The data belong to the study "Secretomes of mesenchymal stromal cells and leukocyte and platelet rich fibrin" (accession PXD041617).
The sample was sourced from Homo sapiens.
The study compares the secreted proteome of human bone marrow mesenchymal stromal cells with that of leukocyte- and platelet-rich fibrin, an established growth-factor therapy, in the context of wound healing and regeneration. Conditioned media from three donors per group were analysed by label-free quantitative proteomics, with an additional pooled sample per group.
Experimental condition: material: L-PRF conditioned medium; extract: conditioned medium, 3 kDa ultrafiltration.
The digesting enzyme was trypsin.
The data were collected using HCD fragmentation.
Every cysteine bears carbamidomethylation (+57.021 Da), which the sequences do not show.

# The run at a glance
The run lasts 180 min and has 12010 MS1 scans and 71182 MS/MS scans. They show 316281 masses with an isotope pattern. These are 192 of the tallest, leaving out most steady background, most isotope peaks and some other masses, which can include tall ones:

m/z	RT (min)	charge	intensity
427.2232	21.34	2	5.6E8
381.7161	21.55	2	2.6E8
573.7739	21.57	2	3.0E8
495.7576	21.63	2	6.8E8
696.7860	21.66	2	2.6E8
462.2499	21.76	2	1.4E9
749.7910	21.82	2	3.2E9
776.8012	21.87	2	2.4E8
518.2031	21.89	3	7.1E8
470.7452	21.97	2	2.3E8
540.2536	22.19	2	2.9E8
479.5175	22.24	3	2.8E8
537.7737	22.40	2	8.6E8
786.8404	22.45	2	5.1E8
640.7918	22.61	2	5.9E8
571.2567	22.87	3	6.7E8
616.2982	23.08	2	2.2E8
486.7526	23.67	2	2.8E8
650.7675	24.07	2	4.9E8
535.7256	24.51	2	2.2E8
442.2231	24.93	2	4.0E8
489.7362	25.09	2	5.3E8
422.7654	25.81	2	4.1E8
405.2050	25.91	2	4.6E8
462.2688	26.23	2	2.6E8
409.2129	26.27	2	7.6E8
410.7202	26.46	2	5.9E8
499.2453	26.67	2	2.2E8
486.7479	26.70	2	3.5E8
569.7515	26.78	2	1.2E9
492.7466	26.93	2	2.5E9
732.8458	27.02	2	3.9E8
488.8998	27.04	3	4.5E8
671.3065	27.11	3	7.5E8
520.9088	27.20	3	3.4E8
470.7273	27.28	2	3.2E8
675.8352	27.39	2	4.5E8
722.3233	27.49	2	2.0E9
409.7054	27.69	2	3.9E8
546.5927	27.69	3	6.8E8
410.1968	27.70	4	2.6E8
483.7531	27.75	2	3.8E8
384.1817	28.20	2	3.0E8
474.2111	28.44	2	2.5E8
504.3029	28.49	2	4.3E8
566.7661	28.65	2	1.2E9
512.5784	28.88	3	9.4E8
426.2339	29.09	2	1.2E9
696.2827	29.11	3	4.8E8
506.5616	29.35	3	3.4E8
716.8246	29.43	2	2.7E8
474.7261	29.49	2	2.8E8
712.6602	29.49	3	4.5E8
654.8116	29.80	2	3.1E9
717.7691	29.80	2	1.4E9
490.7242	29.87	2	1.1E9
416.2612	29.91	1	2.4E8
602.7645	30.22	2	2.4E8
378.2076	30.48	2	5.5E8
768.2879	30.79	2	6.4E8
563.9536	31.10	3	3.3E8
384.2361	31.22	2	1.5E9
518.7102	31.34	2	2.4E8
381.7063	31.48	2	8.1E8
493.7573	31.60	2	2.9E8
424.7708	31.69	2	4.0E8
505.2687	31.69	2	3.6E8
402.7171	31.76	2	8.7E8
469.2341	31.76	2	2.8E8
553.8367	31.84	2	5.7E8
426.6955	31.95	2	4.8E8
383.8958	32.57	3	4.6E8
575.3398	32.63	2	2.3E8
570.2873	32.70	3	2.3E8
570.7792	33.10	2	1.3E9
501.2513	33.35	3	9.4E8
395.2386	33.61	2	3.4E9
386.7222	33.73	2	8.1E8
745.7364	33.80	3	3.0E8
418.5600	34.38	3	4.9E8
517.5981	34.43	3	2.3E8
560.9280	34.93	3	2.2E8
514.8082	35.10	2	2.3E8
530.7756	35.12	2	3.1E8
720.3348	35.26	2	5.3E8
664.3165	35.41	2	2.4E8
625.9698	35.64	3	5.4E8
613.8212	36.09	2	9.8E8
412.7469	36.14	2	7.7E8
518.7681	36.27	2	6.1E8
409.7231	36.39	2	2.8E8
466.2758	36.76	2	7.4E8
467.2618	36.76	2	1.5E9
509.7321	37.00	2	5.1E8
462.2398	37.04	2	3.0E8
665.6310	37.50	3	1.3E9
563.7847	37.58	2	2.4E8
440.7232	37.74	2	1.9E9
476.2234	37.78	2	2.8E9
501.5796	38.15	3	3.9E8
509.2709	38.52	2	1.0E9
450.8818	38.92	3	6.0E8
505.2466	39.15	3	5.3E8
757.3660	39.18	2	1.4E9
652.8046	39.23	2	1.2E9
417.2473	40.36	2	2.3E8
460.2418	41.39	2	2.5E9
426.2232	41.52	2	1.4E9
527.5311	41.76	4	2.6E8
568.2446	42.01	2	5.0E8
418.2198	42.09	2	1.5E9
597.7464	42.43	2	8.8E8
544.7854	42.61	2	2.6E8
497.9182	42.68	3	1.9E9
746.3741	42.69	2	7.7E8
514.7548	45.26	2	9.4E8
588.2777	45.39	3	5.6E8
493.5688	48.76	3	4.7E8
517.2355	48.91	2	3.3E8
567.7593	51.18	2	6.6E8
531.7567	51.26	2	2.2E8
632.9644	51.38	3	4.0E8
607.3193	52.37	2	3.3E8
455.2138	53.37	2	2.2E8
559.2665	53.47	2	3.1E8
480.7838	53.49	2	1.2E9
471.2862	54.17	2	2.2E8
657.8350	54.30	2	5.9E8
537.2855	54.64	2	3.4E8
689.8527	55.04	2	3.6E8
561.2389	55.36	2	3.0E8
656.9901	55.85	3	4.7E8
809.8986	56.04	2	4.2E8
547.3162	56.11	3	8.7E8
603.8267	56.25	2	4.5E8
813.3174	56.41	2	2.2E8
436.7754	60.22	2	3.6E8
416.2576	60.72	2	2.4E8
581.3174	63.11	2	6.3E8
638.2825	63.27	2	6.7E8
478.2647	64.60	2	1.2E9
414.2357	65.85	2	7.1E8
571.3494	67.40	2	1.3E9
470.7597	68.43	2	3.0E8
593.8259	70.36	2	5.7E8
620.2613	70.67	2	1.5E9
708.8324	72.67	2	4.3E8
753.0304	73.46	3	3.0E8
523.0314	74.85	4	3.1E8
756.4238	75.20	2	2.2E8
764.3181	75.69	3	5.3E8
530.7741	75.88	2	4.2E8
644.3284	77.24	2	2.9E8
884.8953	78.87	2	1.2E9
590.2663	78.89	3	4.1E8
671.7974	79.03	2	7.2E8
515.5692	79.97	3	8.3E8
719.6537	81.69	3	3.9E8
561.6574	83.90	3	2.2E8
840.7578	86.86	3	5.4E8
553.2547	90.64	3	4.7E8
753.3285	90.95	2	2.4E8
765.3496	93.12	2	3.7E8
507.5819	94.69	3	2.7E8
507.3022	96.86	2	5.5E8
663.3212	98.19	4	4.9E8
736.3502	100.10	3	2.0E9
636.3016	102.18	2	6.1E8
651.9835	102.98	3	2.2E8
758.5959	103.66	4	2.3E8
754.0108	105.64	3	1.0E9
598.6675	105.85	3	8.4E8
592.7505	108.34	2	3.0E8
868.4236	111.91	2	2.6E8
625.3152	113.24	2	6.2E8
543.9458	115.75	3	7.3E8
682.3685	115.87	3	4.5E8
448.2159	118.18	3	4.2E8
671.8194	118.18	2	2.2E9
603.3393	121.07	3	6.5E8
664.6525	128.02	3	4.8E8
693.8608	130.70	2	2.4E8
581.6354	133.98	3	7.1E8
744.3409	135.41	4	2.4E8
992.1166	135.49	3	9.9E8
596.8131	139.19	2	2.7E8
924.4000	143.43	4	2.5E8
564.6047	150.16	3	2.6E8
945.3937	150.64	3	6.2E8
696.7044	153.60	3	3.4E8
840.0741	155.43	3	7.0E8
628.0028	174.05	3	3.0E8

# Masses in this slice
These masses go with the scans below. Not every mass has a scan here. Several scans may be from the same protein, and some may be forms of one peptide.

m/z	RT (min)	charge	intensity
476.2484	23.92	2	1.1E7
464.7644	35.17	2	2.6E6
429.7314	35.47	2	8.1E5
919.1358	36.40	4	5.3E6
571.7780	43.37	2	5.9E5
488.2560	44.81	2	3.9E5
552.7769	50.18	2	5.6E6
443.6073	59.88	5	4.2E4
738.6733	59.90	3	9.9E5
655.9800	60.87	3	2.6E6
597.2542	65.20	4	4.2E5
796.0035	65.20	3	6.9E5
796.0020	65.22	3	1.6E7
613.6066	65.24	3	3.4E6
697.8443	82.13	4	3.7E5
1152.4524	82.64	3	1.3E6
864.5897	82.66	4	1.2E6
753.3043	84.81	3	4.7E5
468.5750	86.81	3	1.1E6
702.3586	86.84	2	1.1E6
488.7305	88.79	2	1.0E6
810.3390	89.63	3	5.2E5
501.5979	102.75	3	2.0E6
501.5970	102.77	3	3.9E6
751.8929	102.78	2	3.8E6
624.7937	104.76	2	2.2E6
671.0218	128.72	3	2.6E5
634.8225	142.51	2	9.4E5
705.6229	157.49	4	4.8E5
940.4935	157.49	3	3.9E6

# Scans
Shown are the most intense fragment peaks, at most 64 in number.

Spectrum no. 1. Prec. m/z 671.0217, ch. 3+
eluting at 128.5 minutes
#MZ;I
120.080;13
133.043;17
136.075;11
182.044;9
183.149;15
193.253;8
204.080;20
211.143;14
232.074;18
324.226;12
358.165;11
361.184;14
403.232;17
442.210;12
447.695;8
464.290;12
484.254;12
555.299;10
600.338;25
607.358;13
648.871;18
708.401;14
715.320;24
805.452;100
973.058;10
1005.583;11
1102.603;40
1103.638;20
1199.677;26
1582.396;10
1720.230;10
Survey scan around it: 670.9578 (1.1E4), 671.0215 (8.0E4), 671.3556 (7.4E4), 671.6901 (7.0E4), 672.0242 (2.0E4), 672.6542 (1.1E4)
Possible sequences:
1) CAPIICPPPSIPTFATLR 99%
From: Beta-2-glycoprotein 1 (APOH, P02749)
Peak identities:
120.080 immonium F
133.043 a1
183.149 int PI-CO
204.080 a2
211.143 int PI
232.074 b2
324.226 int PII
403.232 y7^2
442.210 b4
555.299 b5
600.338 y11^2
607.358 y5
648.871 y12^2
708.401 y6
715.320 b6
805.452 y7
1005.583 y9
1199.677 y11

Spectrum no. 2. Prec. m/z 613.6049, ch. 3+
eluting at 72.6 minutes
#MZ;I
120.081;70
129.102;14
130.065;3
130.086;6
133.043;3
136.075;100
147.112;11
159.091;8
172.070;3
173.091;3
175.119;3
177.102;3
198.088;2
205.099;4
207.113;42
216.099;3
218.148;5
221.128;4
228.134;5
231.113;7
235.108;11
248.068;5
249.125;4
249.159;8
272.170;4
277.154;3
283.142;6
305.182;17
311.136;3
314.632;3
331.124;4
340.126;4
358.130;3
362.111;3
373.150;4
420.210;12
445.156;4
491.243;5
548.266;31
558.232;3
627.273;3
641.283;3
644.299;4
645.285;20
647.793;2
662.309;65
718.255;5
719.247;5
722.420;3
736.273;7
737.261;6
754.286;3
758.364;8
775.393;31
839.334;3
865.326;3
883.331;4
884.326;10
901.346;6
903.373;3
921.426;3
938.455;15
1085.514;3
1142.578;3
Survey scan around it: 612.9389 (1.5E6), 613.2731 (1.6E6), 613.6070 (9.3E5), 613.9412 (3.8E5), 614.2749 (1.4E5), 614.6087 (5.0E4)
Possible sequences:
1) SFSCNTGFYLNGADSAK 99%
From: Beta-2-glycoprotein 1 (APOH, P02749)
Peak identities:
120.081 immonium F
129.102 y1-H2O
130.086 y1-NH3
133.043 immonium C(cam)
136.075 immonium Y
147.112 y1
172.070 int NG
198.088 int NT-H2O
207.113 a2
216.099 int NT
218.148 y2
228.134 int LN
235.108 b2
248.068 int SC
249.159 int YL-CO
277.154 int YL
283.142 int FY-CO
305.182 y3
311.136 int FY
331.124 int GADS
362.111 int SCN
420.210 y4
491.243 y5
548.266 y6
644.299 y7-H2O
645.285 y7-NH3
662.309 y7
736.273 b7-H2O
737.261 b7-NH3
754.286 b7
758.364 y8-NH3
775.393 y8
883.331 b8-H2O
884.326 b8-NH3
901.346 b8
921.426 y9-NH3
938.455 y9
1085.514 y10

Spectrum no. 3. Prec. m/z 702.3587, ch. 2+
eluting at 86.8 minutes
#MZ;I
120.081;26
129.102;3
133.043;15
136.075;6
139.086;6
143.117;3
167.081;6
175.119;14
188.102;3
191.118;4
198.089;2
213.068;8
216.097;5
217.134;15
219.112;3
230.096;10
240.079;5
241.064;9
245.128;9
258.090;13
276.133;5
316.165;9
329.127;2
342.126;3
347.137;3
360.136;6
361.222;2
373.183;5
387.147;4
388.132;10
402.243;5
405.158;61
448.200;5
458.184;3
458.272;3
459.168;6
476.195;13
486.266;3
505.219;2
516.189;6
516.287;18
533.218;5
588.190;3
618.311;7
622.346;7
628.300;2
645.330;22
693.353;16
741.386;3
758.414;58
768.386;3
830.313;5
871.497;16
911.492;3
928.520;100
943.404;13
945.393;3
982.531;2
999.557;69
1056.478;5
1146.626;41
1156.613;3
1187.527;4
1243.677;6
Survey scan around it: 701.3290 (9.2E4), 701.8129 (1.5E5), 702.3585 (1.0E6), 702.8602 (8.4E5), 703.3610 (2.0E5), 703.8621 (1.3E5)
Possible sequences:
1) CPFAGILENGAVR 99%
From: Beta-2-glycoprotein 1 (APOH, P02749)
Peak identities:
120.081 immonium F
133.043 a1
175.119 y1
191.118 int FA-CO
217.134 int PF-CO
219.112 int FA
230.096 a2
240.079 b2-H2O
245.128 int PF
258.090 b2
276.133 int FAG
316.165 int PFA
387.147 b3-H2O
402.243 y4
405.158 b3
448.200 a4
458.184 b4-H2O
476.195 b4
505.219 a5
516.287 y5
533.218 b5
622.346 y12^2
645.330 y6
693.353 prec-H2O^2
758.414 y7
871.497 y8
911.492 y9-NH3
928.520 y9
982.531 y10-NH3
999.557 y10
1146.626 y11
1243.677 y12

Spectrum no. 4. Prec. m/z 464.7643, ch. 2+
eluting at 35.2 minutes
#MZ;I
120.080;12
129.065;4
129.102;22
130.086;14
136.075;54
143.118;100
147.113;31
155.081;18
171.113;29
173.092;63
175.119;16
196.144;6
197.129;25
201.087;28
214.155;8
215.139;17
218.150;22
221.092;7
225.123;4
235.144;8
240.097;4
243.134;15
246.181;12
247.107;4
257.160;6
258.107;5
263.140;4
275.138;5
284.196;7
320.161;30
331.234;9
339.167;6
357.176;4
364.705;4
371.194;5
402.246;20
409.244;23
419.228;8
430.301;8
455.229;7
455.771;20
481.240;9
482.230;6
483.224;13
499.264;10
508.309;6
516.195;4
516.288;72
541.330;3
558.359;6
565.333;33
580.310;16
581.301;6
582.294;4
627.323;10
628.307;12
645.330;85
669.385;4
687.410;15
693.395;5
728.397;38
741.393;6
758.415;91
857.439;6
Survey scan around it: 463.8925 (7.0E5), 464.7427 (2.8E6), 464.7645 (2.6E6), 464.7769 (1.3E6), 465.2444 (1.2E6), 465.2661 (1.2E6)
Compared with scan 3, the neutral mass is about 475.19 Da lighter. The peaks in common include that scan's y1, y4, y5, y6 and y7.
Possible sequences:
1) GILENGAVR 99%
From: Beta-2-glycoprotein 1 (APOH, P02749)
Peak identities:
129.065 int GA
143.118 a2
171.113 b2
175.119 y1
215.139 int LE-CO
225.123 int LE-H2O
243.134 int LE
257.160 y2-NH3
284.196 b3
339.167 int LEN-H2O
357.176 int LEN
371.194 y7-NH3^2
402.246 y4
499.264 y5-NH3
516.288 y5
627.323 y6-H2O
628.307 y6-NH3
645.330 y6
741.393 y7-NH3
758.415 y7

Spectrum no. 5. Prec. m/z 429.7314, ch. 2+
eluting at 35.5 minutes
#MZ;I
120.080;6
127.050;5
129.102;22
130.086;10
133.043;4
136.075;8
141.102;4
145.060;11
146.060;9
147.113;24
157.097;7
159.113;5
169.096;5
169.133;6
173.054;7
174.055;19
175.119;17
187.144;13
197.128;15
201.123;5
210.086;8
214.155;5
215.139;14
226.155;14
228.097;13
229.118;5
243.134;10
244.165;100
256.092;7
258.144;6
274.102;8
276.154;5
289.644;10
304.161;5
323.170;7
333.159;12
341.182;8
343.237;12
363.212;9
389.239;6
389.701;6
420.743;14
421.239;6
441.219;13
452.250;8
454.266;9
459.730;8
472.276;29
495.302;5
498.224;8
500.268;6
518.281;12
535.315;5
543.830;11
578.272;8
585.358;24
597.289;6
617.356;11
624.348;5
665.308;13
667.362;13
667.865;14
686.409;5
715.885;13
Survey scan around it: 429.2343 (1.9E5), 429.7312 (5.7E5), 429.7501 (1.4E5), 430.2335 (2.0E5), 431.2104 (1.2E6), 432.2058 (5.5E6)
Possible sequences:
1) DGTIEVPK 99%
From: Beta-2-glycoprotein 1 (APOH, P02749)
Peak identities:
129.102 y1-H2O
130.086 y1-NH3
145.060 a2
147.113 y1
173.054 b2
226.155 y2-H2O
244.165 y2
256.092 b3-H2O
274.102 b3
343.237 y3
363.212 y7-H2O^2
454.266 y4-H2O
472.276 y4
498.224 b5-H2O
585.358 y5
597.289 b6-H2O
686.409 y6

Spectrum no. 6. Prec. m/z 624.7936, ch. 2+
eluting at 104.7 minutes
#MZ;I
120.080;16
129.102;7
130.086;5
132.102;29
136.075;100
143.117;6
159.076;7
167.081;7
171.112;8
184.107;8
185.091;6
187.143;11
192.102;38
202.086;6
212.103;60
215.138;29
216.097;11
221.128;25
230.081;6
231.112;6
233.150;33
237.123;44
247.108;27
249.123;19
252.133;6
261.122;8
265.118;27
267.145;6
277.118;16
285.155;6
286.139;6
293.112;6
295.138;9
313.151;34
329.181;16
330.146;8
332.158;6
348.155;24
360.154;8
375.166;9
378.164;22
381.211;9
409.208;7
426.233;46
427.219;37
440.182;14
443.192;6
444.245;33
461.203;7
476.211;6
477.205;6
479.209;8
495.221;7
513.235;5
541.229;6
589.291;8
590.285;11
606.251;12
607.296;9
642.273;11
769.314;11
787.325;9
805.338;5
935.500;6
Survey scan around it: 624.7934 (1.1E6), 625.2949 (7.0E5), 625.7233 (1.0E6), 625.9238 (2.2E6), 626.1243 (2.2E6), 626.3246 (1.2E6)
Possible sequences:
1) YTTFEYPNTI 99%
From: Beta-2-glycoprotein 1 (APOH, P02749)
Peak identities:
120.080 immonium F
132.102 y1
136.075 immonium Y
184.107 int PN-CO
212.103 int PN
215.138 y2-H2O
216.097 int NT
221.128 int TF-CO
231.112 int TF-H2O
233.150 y2
237.123 a2
247.108 b2-H2O
249.123 int TF
261.122 int YP
265.118 b2
277.118 int FE
293.112 int EY
295.138 int PNT-H2O
313.151 int PNT
329.181 y3-H2O
348.155 b3-H2O
360.154 int TFE-H2O
375.166 int YPN
378.164 int TFE
426.233 y4-H2O
427.219 y4-NH3
440.182 int FEY
444.245 y4
476.211 int YPNT
495.221 b4-H2O
513.235 b4
541.229 int TFEY
590.285 y5-NH3
642.273 b5
787.325 b6-H2O
805.338 b6

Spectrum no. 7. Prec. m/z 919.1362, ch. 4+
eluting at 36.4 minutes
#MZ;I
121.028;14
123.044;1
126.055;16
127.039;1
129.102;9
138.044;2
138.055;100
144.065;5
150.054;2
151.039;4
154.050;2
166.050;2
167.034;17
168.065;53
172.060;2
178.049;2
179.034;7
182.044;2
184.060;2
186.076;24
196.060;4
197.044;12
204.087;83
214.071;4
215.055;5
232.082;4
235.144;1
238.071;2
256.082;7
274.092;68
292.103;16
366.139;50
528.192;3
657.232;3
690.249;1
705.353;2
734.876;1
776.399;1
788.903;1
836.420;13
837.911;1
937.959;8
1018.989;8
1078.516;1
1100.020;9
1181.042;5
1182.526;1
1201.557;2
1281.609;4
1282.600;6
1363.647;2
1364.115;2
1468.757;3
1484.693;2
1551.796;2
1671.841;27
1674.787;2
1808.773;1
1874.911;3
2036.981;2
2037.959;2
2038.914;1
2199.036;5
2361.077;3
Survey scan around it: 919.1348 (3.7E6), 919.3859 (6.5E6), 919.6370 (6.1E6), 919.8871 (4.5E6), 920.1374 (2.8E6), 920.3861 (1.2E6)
Possible sequences: no confident match

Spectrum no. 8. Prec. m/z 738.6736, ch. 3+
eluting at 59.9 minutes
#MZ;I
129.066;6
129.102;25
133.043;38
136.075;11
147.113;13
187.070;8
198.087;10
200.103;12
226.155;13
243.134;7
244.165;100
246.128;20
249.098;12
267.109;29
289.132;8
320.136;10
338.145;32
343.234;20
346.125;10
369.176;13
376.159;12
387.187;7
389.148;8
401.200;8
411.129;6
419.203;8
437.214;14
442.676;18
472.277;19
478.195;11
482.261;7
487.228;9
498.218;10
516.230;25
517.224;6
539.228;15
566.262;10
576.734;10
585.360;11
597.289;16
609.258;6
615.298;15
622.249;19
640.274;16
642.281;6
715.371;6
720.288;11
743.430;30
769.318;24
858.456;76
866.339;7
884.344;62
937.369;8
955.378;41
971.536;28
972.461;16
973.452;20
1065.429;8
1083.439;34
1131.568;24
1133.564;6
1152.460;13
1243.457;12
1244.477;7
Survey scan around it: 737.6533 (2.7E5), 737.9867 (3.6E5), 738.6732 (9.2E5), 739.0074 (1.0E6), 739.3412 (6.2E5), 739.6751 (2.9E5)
Relative to scan 5, this peptide measures about 1355.55 Da heavier. Recurring here: scan 5's y1, y2, y3, y4 and y5.
Possible sequences:
1) KCSYTEDAQCIDGTIEVPK 99%
From: Beta-2-glycoprotein 1 (APOH, P02749)
Peak identities:
129.102 y1-H2O
133.043 immonium C(cam)
136.075 immonium Y
147.113 y1
187.070 int DA
200.103 int AQ
226.155 y2-H2O
243.134 int IE
244.165 y2
289.132 b2
343.234 y3
346.125 int TED
387.187 int IDGT
389.148 int CID
401.200 int GTIE
442.676 b7^2
472.277 y4
478.195 b8^2
539.228 b4
585.360 y5
640.274 b5
743.430 y7
769.318 b6
858.456 y8
866.339 b7-H2O
884.344 b7
937.369 b8-H2O
955.378 b8
971.536 y9
1065.429 b9-H2O
1083.439 b9
1131.568 y10

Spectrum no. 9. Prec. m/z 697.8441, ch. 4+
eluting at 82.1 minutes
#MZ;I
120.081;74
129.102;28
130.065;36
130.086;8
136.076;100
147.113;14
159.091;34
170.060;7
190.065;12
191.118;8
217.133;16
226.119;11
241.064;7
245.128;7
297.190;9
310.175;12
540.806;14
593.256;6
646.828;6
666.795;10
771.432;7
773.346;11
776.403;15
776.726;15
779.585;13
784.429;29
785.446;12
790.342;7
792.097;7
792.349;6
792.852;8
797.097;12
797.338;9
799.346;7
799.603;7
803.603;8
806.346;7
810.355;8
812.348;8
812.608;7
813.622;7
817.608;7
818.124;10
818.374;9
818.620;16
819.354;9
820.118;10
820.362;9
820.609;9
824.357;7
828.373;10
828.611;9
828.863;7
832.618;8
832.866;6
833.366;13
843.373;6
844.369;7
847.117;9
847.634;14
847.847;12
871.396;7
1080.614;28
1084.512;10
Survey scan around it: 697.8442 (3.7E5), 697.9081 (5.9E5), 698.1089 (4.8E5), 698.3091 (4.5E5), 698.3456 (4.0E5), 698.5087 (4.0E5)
Possible sequences: unassigned

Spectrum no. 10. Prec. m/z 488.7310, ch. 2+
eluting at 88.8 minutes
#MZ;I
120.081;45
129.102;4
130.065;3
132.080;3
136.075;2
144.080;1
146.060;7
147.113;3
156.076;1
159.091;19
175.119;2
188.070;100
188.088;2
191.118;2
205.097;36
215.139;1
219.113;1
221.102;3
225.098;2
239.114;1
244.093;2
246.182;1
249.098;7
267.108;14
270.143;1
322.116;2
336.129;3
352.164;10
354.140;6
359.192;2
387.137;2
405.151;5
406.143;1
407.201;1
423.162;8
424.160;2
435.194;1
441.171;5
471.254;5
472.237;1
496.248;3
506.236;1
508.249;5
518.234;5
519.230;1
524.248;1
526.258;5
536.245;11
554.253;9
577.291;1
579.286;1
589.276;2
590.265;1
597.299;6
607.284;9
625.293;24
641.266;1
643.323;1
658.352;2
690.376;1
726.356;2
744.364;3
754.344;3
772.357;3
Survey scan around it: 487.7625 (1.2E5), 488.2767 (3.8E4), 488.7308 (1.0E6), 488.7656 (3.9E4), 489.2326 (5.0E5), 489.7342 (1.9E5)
Possible sequences:
1) EHSSLAFW 99%
From: Beta-2-glycoprotein 1 (APOH, P02749)
Peak identities:
120.081 immonium F
159.091 immonium W
191.118 int AF-CO
205.097 y1
219.113 int AF
225.098 int HS
239.114 a2
249.098 b2-H2O
267.108 b2
336.129 b3-H2O
352.164 y2
354.140 b3
359.192 int SSLA
423.162 b4-H2O
441.171 b4
526.258 a5
536.245 b5-H2O
554.253 b5
597.299 a6
607.284 b6-H2O
625.293 b6
744.364 a7
754.344 b7-H2O
772.357 b7

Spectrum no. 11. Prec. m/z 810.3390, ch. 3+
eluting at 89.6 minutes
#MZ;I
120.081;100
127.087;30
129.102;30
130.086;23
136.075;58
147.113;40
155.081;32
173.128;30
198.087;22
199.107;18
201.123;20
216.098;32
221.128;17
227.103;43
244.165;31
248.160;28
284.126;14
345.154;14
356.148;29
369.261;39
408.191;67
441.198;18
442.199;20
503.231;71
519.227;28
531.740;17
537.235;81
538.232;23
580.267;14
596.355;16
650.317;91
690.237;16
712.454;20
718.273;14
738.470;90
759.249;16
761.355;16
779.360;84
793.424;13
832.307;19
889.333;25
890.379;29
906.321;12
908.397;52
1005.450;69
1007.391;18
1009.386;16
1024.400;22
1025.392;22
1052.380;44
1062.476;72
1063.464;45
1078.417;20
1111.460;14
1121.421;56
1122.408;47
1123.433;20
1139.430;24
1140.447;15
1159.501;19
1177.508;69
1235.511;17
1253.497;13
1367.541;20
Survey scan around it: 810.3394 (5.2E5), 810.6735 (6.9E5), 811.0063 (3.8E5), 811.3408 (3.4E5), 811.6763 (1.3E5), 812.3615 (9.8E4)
Possible sequences:
1) [Carbamyl]-ATFGCHDGYSLDGPEEIECTK 80%
2) anything else 20%
From: Beta-2-glycoprotein 1 (APOH, P02749), if the peptide is right
Peak identities:
120.081 immonium F
127.087 int GP-CO
129.102 y1-H2O
130.086 y1-NH3
136.075 immonium Y
147.113 y1
155.081 int GP
173.128 int SL-CO
198.087 b2-H2O
199.107 int PE-CO
201.123 int SL
216.098 b2
227.103 int PE
248.160 y2
284.126 int GPE
345.154 b3-H2O
356.148 int PEE
408.191 y3
503.231 y8^2
519.227 y4-H2O
531.740 y9^2
537.235 y4
650.317 y5
761.355 y6-H2O
779.360 y6
832.307 b7
889.333 b8
890.379 y7-H2O
908.397 y7
1005.450 y8
1024.400 a9
1025.392 y18-NH3^2
1052.380 b9
1062.476 y9
1121.421 b10-H2O
1139.430 b10
1159.501 y10-H2O
1177.508 y10
1367.541 b12

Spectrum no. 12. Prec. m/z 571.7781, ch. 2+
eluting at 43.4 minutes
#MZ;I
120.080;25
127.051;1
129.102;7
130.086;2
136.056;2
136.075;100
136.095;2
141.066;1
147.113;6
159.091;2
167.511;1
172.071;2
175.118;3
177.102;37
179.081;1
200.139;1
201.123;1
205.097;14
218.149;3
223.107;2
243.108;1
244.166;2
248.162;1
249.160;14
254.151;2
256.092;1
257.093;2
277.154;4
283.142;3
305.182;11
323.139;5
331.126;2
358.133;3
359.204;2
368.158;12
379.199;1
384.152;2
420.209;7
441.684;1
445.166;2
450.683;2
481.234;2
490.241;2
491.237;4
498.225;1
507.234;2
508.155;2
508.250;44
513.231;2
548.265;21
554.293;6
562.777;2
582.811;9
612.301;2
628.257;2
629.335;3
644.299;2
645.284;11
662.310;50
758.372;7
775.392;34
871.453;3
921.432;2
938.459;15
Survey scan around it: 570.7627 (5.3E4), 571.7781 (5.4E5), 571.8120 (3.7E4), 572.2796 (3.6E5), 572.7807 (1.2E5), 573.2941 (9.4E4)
Relative to scan 2, the neutral mass is about 696.25 Da lighter. The peaks in common include that scan's y1, y2, y3, y4, y6, y7, y8 and y9. Moved by the same mass: that scan's b8 to 205.097 (b2 here).
Possible sequences:
1) GFYLNGADSAK 99%
From: Beta-2-glycoprotein 1 (APOH, P02749)
Peak identities:
120.080 immonium F
129.102 y1-H2O
130.086 y1-NH3
136.075 immonium Y
147.113 y1
172.071 int NG
177.102 a2
200.139 y2-H2O
201.123 y2-NH3
205.097 b2
218.149 y2
243.108 int NGA
249.160 int YL-CO
277.154 int YL
305.182 y3
331.126 int GADS
358.133 int NGAD
368.158 b3
379.199 y8-H2O^2
420.209 y4
548.265 y6
562.777 prec-H2O^2
644.299 y7-H2O
645.284 y7-NH3
662.310 y7
758.372 y8-NH3
775.392 y8
921.432 y9-NH3
938.459 y9

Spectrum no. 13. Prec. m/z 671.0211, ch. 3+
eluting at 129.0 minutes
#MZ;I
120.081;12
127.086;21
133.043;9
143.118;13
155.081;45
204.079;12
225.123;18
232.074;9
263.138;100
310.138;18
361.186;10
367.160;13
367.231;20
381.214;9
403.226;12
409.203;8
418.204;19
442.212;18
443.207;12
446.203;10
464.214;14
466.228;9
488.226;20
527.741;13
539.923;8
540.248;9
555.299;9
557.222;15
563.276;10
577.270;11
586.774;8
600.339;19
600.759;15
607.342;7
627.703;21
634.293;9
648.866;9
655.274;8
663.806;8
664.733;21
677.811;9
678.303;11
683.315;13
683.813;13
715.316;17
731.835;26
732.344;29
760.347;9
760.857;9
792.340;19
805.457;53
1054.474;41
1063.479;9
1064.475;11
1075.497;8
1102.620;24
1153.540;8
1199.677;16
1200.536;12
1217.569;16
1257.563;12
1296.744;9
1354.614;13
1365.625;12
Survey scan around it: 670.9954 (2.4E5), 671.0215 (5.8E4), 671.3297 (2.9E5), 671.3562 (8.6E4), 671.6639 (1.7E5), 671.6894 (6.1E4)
Same precursor as scan 1. Shared peaks include scan 1's b4, b5, b6, y7, y7^2, y11, y11^2 and y12^2.
Possible sequences:
1) CAPIICPPPSIPTFATLR 90%
From: Beta-2-glycoprotein 1 (APOH, P02749)
Peak identities:
120.081 immonium F
133.043 a1
204.079 a2
232.074 b2
403.226 y7^2
442.212 b4
555.299 b5
600.339 y11^2
648.866 y12^2
715.316 b6
805.457 y7
1075.497 b10-H2O
1102.620 y10
1199.677 y11
1296.744 y12

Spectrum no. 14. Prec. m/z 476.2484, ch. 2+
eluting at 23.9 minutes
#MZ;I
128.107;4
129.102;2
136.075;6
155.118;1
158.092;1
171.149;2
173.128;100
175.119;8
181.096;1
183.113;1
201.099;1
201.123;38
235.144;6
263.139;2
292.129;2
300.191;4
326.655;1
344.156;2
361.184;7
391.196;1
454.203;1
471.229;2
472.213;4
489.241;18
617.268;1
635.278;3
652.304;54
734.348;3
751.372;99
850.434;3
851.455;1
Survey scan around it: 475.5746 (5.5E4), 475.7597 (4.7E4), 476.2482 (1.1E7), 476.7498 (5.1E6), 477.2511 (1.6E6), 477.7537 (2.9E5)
Possible sequences:
1) TVVYQGER 99%
From: Beta-2-glycoprotein 1 (APOH, P02749)
Peak identities:
136.075 immonium Y
158.092 y1-NH3
173.128 a2
175.119 y1
183.113 b2-H2O
201.123 b2
235.144 int VY-CO
263.139 int VY
292.129 int YQ
300.191 b3
326.655 y5^2
344.156 y3-NH3
361.184 y3
391.196 int VYQ
471.229 y4-H2O
472.213 y4-NH3
489.241 y4
635.278 y5-NH3
652.304 y5
734.348 y6-NH3
751.372 y6
850.434 y7

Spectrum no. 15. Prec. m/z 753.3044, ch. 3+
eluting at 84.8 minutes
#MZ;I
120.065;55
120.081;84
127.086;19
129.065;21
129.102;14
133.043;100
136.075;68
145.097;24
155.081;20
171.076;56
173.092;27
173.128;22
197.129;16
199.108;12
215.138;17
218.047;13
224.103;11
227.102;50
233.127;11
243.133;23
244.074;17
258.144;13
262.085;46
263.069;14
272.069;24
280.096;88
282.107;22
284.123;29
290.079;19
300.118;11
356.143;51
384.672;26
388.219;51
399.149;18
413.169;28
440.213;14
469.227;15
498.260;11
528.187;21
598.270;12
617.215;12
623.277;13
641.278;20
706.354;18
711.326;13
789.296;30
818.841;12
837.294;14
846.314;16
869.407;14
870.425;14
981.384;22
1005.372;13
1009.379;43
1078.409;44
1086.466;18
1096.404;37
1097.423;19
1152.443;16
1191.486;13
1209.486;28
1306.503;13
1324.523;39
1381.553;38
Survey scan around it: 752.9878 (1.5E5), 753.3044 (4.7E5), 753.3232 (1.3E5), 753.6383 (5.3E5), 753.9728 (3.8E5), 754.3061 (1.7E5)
Possible sequences:
1) ATFGCHDGYSLDGPEEIECT 99%
From: Beta-2-glycoprotein 1 (APOH, P02749)
Peak identities:
120.065 y1
120.081 immonium F
133.043 immonium C(cam)
136.075 immonium Y
145.097 a2
155.081 b2-H2O
173.092 b2
199.108 int PE-CO
215.138 int EI-CO
227.102 int PE
243.133 int EI
262.085 y2-H2O
272.069 int EC-H2O
280.096 y2
284.123 int GPE
290.079 int EC
356.143 int PEE
399.149 int DGPE
413.169 int GPEE
469.227 int PEEI
598.270 int PEEIE
789.296 b7
846.314 b8
981.384 a9
1009.379 b9
1078.409 b10-H2O
1096.404 b10
1191.486 b11-H2O
1209.486 b11
1306.503 b12-H2O
1324.523 b12
1381.553 b13

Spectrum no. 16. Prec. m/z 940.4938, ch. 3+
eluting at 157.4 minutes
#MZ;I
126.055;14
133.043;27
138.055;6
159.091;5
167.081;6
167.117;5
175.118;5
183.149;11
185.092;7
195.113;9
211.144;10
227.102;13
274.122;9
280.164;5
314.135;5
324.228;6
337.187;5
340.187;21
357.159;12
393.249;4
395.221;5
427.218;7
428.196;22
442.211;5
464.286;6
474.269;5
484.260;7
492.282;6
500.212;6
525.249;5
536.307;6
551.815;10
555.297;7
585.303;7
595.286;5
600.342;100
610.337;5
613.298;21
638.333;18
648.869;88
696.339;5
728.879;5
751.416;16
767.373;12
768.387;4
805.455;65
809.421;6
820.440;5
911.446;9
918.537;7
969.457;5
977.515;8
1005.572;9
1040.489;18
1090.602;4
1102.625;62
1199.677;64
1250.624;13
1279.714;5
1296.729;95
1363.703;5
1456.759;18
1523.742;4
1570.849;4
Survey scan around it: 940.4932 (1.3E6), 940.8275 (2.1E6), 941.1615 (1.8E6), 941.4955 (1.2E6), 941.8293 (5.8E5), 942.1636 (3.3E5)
Compared with scan 1, this peptide measures about 808.42 Da heavier. Recurring here: that scan's y7, y9, y11, y11^2 and y12^2. Shifted by that mass: that scan's b2 to 1040.489 (b9 here), b4 to 1250.624 (b11 here), b5 to 1363.703 (b12 here), b6 to 1523.742 (b13 here).
Possible sequences:
1) WSPELPVCAPIICPPPSIPTFATLR 99%
From: Beta-2-glycoprotein 1 (APOH, P02749)
Peak identities:
133.043 immonium C(cam)
159.091 immonium W
167.081 int SP-H2O
167.117 int PP-CO
175.118 y1
183.149 int LP-CO
185.092 int SP
195.113 int PP
211.144 int LP
227.102 int PE
274.122 b2
314.135 int SPE
324.228 int PII
340.187 int PEL
357.159 int PVC
427.218 int SPEL
428.196 int PVCA
442.211 int CAPI
484.260 int PIIC
492.282 int PPPSI
500.212 b4
525.249 int PVCAP
536.307 int PELPV
551.815 y10^2
585.303 a5
595.286 b5-H2O
600.342 y11^2
613.298 b5
638.333 int PVCAPI
648.869 y12^2
696.339 int PELPVC
728.879 y13^2
805.455 y7
809.421 b7
918.537 y8
969.457 b8
1005.572 y9
1040.489 b9
1102.625 y10
1199.677 y11
1250.624 b11
1279.714 y12-NH3
1296.729 y12
1363.703 b12
1456.759 y13
1523.742 b13

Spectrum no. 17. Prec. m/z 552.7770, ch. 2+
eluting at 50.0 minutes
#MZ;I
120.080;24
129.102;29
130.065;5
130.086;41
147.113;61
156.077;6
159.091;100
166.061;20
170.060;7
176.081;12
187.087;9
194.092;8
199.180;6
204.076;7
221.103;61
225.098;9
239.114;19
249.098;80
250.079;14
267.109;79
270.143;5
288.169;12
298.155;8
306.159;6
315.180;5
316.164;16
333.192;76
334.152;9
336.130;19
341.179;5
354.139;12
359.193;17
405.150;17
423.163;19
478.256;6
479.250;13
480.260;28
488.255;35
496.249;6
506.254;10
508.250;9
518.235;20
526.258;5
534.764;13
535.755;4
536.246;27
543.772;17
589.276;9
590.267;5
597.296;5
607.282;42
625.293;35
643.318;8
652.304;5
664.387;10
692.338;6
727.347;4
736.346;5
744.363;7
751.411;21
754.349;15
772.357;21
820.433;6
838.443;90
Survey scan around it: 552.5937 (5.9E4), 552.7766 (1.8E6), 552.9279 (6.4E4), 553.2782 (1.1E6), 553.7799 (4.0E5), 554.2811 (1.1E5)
Against scan 10, the neutral mass is about 128.09 Da heavier. Recurring here: scan 10's b2, b3, b6 and b7. Shifted by that mass: scan 10's y1 to 333.192 (y2 here), y2 to 480.260 (y3 here).
Possible sequences:
1) EHSSLAFWK 99%
From: Beta-2-glycoprotein 1 (APOH, P02749)
Peak identities:
120.080 immonium F
129.102 y1-H2O
130.086 y1-NH3
147.113 y1
159.091 immonium W
225.098 int HS
239.114 a2
249.098 b2-H2O
267.109 b2
306.159 int FW-CO
315.180 y2-H2O
316.164 y2-NH3
333.192 y2
334.152 int FW
336.130 b3-H2O
354.139 b3
359.193 int SSLA
423.163 b4-H2O
479.250 y8-H2O^2
480.260 y3
488.255 y8^2
536.246 b5-H2O
543.772 prec-H2O^2
597.296 a6
607.282 b6-H2O
625.293 b6
664.387 y5
744.363 a7
751.411 y6
754.349 b7-H2O
772.357 b7
820.433 y7-H2O
838.443 y7

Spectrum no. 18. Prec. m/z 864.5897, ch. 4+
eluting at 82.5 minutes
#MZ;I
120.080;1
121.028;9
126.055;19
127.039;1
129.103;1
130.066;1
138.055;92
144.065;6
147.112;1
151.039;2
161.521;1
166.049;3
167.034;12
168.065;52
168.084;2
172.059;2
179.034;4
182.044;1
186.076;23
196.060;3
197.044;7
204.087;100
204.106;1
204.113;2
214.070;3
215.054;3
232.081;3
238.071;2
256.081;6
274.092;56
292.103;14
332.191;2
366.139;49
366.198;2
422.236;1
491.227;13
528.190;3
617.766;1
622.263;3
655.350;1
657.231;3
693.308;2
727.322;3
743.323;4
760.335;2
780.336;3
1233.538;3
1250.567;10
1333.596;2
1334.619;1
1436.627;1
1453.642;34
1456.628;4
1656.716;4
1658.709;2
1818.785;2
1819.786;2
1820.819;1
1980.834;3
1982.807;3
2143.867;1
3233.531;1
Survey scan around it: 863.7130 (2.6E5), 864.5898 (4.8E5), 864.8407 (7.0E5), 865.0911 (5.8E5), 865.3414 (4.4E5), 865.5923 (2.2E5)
Possible sequences:
1) LGN[Glycan:HexNAc4Hex5NeuAc2]WSAMPSCK 90%
From: Beta-2-glycoprotein 1 (APOH, P02749)
Peak identities:
129.103 y1-H2O
138.055 oxonium HexNAc fragment
144.065 oxonium HexNAc fragment
147.112 y1
168.065 oxonium HexNAc-2H2O
186.076 oxonium HexNAc-H2O
204.087 oxonium HexNAc
274.092 oxonium NeuAc-H2O
292.103 oxonium NeuAc
366.139 oxonium HexHexNAc
491.227 y4
528.190 oxonium Hex2HexNAc
622.263 y5
657.231 oxonium HexHexNAcNeuAc
693.308 y6
727.322 Y1^2
743.323 b7-NH3
760.335 b7
780.336 y7
1250.567 Y0
1453.642 Y1
1656.716 Y2
1818.785 Y3
1819.786 Y3+i
1980.834 Y4

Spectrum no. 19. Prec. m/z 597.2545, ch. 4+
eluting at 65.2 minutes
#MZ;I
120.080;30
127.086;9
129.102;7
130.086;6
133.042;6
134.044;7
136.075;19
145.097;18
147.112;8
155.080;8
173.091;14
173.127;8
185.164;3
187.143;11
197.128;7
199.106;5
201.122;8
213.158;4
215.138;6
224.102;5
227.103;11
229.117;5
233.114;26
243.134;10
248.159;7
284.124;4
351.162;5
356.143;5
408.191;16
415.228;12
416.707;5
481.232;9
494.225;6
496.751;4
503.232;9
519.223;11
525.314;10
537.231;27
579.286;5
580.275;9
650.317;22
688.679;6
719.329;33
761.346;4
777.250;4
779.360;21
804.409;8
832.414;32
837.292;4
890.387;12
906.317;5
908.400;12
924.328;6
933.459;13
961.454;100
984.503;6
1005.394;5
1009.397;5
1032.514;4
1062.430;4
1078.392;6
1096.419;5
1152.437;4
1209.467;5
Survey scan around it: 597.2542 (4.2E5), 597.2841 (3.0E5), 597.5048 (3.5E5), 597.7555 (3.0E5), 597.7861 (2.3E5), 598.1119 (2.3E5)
Relative to scan 15, this peptide measures about 128.10 Da heavier. The peaks in common include scan 15's b2, b9 and b10. Moved by the same mass: that scan's y1 to 248.159 (y2 here), y2 to 408.191 (y3 here).
Possible sequences:
1) ATFGCHDGYSLDGPEEIECTK 99%
From: Beta-2-glycoprotein 1 (APOH, P02749)
Peak identities:
120.080 immonium F
129.102 y1-H2O
130.086 y1-NH3
133.042 immonium C(cam)
136.075 immonium Y
145.097 a2
147.112 y1
155.080 b2-H2O
173.091 b2
248.159 y2
284.124 int GPE
356.143 int PEE
408.191 y3
494.225 y8-H2O^2
503.232 y8^2
519.223 y4-H2O
537.231 y4
650.317 y5
761.346 y6-H2O
779.360 y6
890.387 y7-H2O
908.400 y7
1005.394 y17^2
1009.397 b9
1078.392 b10-H2O
1096.419 b10

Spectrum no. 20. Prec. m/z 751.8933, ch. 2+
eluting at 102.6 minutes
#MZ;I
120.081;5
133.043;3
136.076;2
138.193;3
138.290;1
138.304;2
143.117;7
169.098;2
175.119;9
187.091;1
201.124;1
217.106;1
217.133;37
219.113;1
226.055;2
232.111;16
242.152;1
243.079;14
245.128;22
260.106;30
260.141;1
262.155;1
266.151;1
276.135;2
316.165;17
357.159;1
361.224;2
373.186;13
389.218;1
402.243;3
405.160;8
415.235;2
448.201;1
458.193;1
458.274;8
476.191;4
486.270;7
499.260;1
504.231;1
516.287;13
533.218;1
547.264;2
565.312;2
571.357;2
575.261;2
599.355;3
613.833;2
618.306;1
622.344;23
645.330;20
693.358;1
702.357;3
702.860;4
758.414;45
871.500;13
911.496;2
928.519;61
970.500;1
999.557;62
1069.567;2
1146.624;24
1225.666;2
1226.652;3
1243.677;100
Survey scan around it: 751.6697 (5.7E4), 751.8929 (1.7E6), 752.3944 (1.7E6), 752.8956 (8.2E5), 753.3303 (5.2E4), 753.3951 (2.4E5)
Against scan 3, this peptide measures about 99.07 Da heavier. Recurring here: scan 3's y6, y7, y8, y9, y10, y11, y12 and y12^2. Moved by the same mass: that scan's b2 to 357.159 (b3 here), b3 to 504.231 (b4 here), b4 to 575.261 (b5 here).
Possible sequences:
1) VCPFAGILENGAVR 99%
From: Beta-2-glycoprotein 1 (APOH, P02749)
Peak identities:
120.081 immonium F
133.043 immonium C(cam)
175.119 y1
217.133 int PF-CO
219.113 int FA
232.111 a2
245.128 int PF
260.106 b2
276.135 int FAG
316.165 int PFA
357.159 b3
373.186 int PFAG
389.218 int FAGI
402.243 y4
405.160 int CPF
476.191 int CPFA
486.270 int PFAGI
499.260 y5-NH3
504.231 b4
516.287 y5
575.261 b5
599.355 int PFAGIL
613.833 y12-NH3^2
622.344 y12^2
645.330 y6
693.358 y13-H2O^2
702.357 y13^2
702.860 y13^2+i
758.414 y7
871.500 y8
911.496 y9-NH3
928.519 y9
999.557 y10
1146.624 y11
1225.666 y12-H2O
1226.652 y12-NH3
1243.677 y12

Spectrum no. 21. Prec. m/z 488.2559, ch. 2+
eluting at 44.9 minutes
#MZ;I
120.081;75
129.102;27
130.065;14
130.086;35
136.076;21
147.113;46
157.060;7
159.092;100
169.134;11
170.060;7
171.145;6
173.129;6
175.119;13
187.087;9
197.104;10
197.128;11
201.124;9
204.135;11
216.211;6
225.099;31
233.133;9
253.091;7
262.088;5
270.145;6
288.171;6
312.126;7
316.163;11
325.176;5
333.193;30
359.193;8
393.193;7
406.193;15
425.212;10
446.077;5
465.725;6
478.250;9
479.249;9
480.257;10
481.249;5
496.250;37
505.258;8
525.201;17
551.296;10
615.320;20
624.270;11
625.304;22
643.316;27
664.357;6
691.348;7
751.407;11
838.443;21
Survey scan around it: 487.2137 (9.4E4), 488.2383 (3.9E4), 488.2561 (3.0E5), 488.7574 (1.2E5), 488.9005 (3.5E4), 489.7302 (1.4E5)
Against scan 17, this peptide measures about 129.04 Da lighter. The peaks in common include scan 17's y1, y2, y3, y6 and y7. Moved by the same mass: scan 17's b3 to 225.099 (b2 here), b6 to 496.250 (b5 here), b7 to 643.316 (b6 here).
Possible sequences:
1) HSSLAFWK 99%
From: Beta-2-glycoprotein 1 (APOH, P02749)
Peak identities:
120.081 immonium F
129.102 y1-H2O
130.086 y1-NH3
147.113 y1
159.092 immonium W
173.129 int SL-CO
197.104 a2
201.124 int SL
225.099 b2
312.126 b3
316.163 y2-NH3
333.193 y2
359.193 int SSLA
406.193 b7-H2O^2
425.212 b4
479.249 prec-H2O^2
480.257 y3
496.250 b5
551.296 y4
615.320 a6
625.304 b6-H2O
643.316 b6
751.407 y6
838.443 y7

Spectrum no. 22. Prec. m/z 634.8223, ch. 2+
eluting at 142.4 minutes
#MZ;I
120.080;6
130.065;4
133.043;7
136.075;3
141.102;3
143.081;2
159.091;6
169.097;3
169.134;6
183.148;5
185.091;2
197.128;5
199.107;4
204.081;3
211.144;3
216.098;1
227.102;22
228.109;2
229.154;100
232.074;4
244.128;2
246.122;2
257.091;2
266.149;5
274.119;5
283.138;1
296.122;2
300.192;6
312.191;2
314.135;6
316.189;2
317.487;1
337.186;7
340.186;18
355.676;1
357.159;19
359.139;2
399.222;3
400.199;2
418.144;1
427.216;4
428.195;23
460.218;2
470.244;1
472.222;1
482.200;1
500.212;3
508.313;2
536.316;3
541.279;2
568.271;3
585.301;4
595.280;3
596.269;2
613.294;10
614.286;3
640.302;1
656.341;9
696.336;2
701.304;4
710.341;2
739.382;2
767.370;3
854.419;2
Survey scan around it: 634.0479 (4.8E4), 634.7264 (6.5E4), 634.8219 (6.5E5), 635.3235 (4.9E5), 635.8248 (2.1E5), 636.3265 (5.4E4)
Relative to scan 16, this peptide measures about 1550.83 Da lighter. Shared peaks include scan 16's b2, b4 and b5.
Possible sequences:
1) WSPELPVCAPI 99%
From: Beta-2-glycoprotein 1 (APOH, P02749)
Peak identities:
133.043 immonium C(cam)
159.091 immonium W
211.144 y2-H2O
229.154 y2
246.122 a2
274.119 b2
296.122 int SPE-H2O
300.192 y3
314.135 int SPE
340.186 int PEL
357.159 int PVC
427.216 int SPEL
428.195 int PVCA
460.218 y4
470.244 int LPVC
482.200 b4-H2O
500.212 b4
585.301 a5
595.280 b5-H2O
613.294 b5
656.341 y6
696.336 int PELPVC
710.341 b6

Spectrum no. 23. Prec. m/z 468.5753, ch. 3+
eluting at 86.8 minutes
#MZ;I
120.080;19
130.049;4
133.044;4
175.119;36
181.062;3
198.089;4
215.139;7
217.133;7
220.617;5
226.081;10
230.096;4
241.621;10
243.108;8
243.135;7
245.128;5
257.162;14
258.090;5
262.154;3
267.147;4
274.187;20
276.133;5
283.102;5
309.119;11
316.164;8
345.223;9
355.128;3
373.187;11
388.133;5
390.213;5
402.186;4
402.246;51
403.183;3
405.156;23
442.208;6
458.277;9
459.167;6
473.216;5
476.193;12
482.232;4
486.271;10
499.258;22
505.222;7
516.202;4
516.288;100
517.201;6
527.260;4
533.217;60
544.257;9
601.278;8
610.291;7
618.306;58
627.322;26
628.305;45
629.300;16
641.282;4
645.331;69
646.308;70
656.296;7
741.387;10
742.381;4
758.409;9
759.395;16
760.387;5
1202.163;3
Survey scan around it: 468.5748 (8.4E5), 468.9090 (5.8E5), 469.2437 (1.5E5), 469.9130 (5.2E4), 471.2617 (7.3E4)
Same neutral mass as scan 3, in a different charge state and at about the same time. Shared peaks include that scan's b3, b4, b5, y1, y4, y5, y6 and y7.
Possible sequences:
1) CPFAGILENGAVR 99%
From: Beta-2-glycoprotein 1 (APOH, P02749)
Peak identities:
120.080 immonium F
133.044 a1
175.119 y1
215.139 int LE-CO
217.133 int PF-CO
230.096 a2
243.108 int NGA
243.135 int LE
245.128 int PF
257.162 y2-NH3
258.090 b2
274.187 y2
276.133 int FAG
316.164 int PFA
345.223 y3
373.187 int PFAG
402.246 y4
405.156 b3
476.193 b4
486.271 int PFAGI
499.258 y5-NH3
505.222 a5
516.288 y5
533.217 b5
627.322 y6-H2O
628.305 y6-NH3
645.331 y6
758.409 y7

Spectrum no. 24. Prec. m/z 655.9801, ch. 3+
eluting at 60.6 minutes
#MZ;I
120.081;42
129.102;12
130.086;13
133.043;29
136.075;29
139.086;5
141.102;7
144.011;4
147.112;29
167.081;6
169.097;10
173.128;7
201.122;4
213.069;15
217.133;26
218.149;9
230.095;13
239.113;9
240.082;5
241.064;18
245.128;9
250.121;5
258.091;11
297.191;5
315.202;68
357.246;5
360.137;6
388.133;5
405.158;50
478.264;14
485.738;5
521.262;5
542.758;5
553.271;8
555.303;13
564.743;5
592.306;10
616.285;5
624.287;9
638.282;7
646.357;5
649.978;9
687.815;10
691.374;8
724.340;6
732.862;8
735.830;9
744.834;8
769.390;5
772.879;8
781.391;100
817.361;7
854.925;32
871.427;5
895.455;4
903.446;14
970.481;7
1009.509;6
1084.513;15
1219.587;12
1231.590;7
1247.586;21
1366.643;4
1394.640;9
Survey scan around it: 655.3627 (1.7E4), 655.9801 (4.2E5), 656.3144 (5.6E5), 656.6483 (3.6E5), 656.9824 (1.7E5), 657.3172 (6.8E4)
Possible sequences:
1) CPFPSRPDNGFVNYPAK 99%
From: Beta-2-glycoprotein 1 (APOH, P02749)
Peak identities:
120.081 immonium F
129.102 y1-H2O
130.086 y1-NH3
133.043 a1
136.075 immonium Y
141.102 int PA-CO
147.112 y1
169.097 int PA
201.122 y2-NH3
217.133 int PF-CO
218.149 y2
230.095 a2
240.082 b2-H2O
245.128 int PF
258.091 b2
297.191 y3-H2O
315.202 y3
405.158 b3
478.264 y4
521.262 y14^3
553.271 int PSRPD
564.743 b10^2
592.306 y5
638.282 b11^2
649.978 prec-H2O^3
687.815 b12^2
691.374 y6
724.340 y13-NH3^2
732.862 y13^2
735.830 b13-H2O^2
744.834 b13^2
772.879 y14-NH3^2
781.391 y14^2
817.361 b14-H2O^2
854.925 y15^2
895.455 y8
903.446 y16^2
1009.509 y9

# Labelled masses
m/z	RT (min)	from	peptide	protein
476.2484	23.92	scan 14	TVVYQGER	APOH
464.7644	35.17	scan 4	GILENGAVR	APOH
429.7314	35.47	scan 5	DGTIEVPK	APOH
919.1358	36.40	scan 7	not assigned	-
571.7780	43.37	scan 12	GFYLNGADSAK	APOH
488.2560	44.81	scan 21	HSSLAFWK	APOH
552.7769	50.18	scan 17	EHSSLAFWK	APOH
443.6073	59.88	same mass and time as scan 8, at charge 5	KCSYTEDAQCIDGTIEVPK	APOH
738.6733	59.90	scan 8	KCSYTEDAQCIDGTIEVPK	APOH
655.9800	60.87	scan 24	CPFPSRPDNGFVNYPAK	APOH
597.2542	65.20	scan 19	ATFGCHDGYSLDGPEEIECTK	APOH
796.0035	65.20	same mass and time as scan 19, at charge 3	ATFGCHDGYSLDGPEEIECTK	APOH
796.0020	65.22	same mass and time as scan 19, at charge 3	ATFGCHDGYSLDGPEEIECTK	APOH
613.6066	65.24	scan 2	SFSCNTGFYLNGADSAK	APOH
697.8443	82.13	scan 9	not assigned	-
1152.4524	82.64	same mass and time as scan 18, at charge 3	LGN[Glycan:HexNAc4Hex5NeuAc2]WSAMPSCK	APOH
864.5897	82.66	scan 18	LGN[Glycan:HexNAc4Hex5NeuAc2]WSAMPSCK	APOH
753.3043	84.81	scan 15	ATFGCHDGYSLDGPEEIECT	APOH
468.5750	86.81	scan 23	CPFAGILENGAVR	APOH
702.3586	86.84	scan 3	CPFAGILENGAVR	APOH
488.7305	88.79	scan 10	EHSSLAFW	APOH
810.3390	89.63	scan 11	[Carbamyl]-ATFGCHDGYSLDGPEEIECTK (uncertain)	APOH, if the peptide is right
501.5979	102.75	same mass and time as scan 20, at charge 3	VCPFAGILENGAVR	APOH
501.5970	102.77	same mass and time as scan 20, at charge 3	VCPFAGILENGAVR	APOH
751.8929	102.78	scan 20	VCPFAGILENGAVR	APOH
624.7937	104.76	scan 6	YTTFEYPNTI	APOH
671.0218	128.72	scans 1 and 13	CAPIICPPPSIPTFATLR	APOH
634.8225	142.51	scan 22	WSPELPVCAPI	APOH
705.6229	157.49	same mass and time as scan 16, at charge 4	WSPELPVCAPIICPPPSIPTFATLR	APOH
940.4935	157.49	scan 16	WSPELPVCAPIICPPPSIPTFATLR	APOH

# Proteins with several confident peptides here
- Scans 1, 2, 3, 4, 5, 6, 8, 10, 12, 13, 14, 15, 16, 17, 18, 19, 20, 21, 22, 23 and 24: 19 peptides of Beta-2-glycoprotein 1 (APOH, P02749). These scans cover residues 83-123, 130-154, 205-221, 230-261, 272-279, 306-324 and 328-336 of its 345 residues. Scan 11 may belong here too.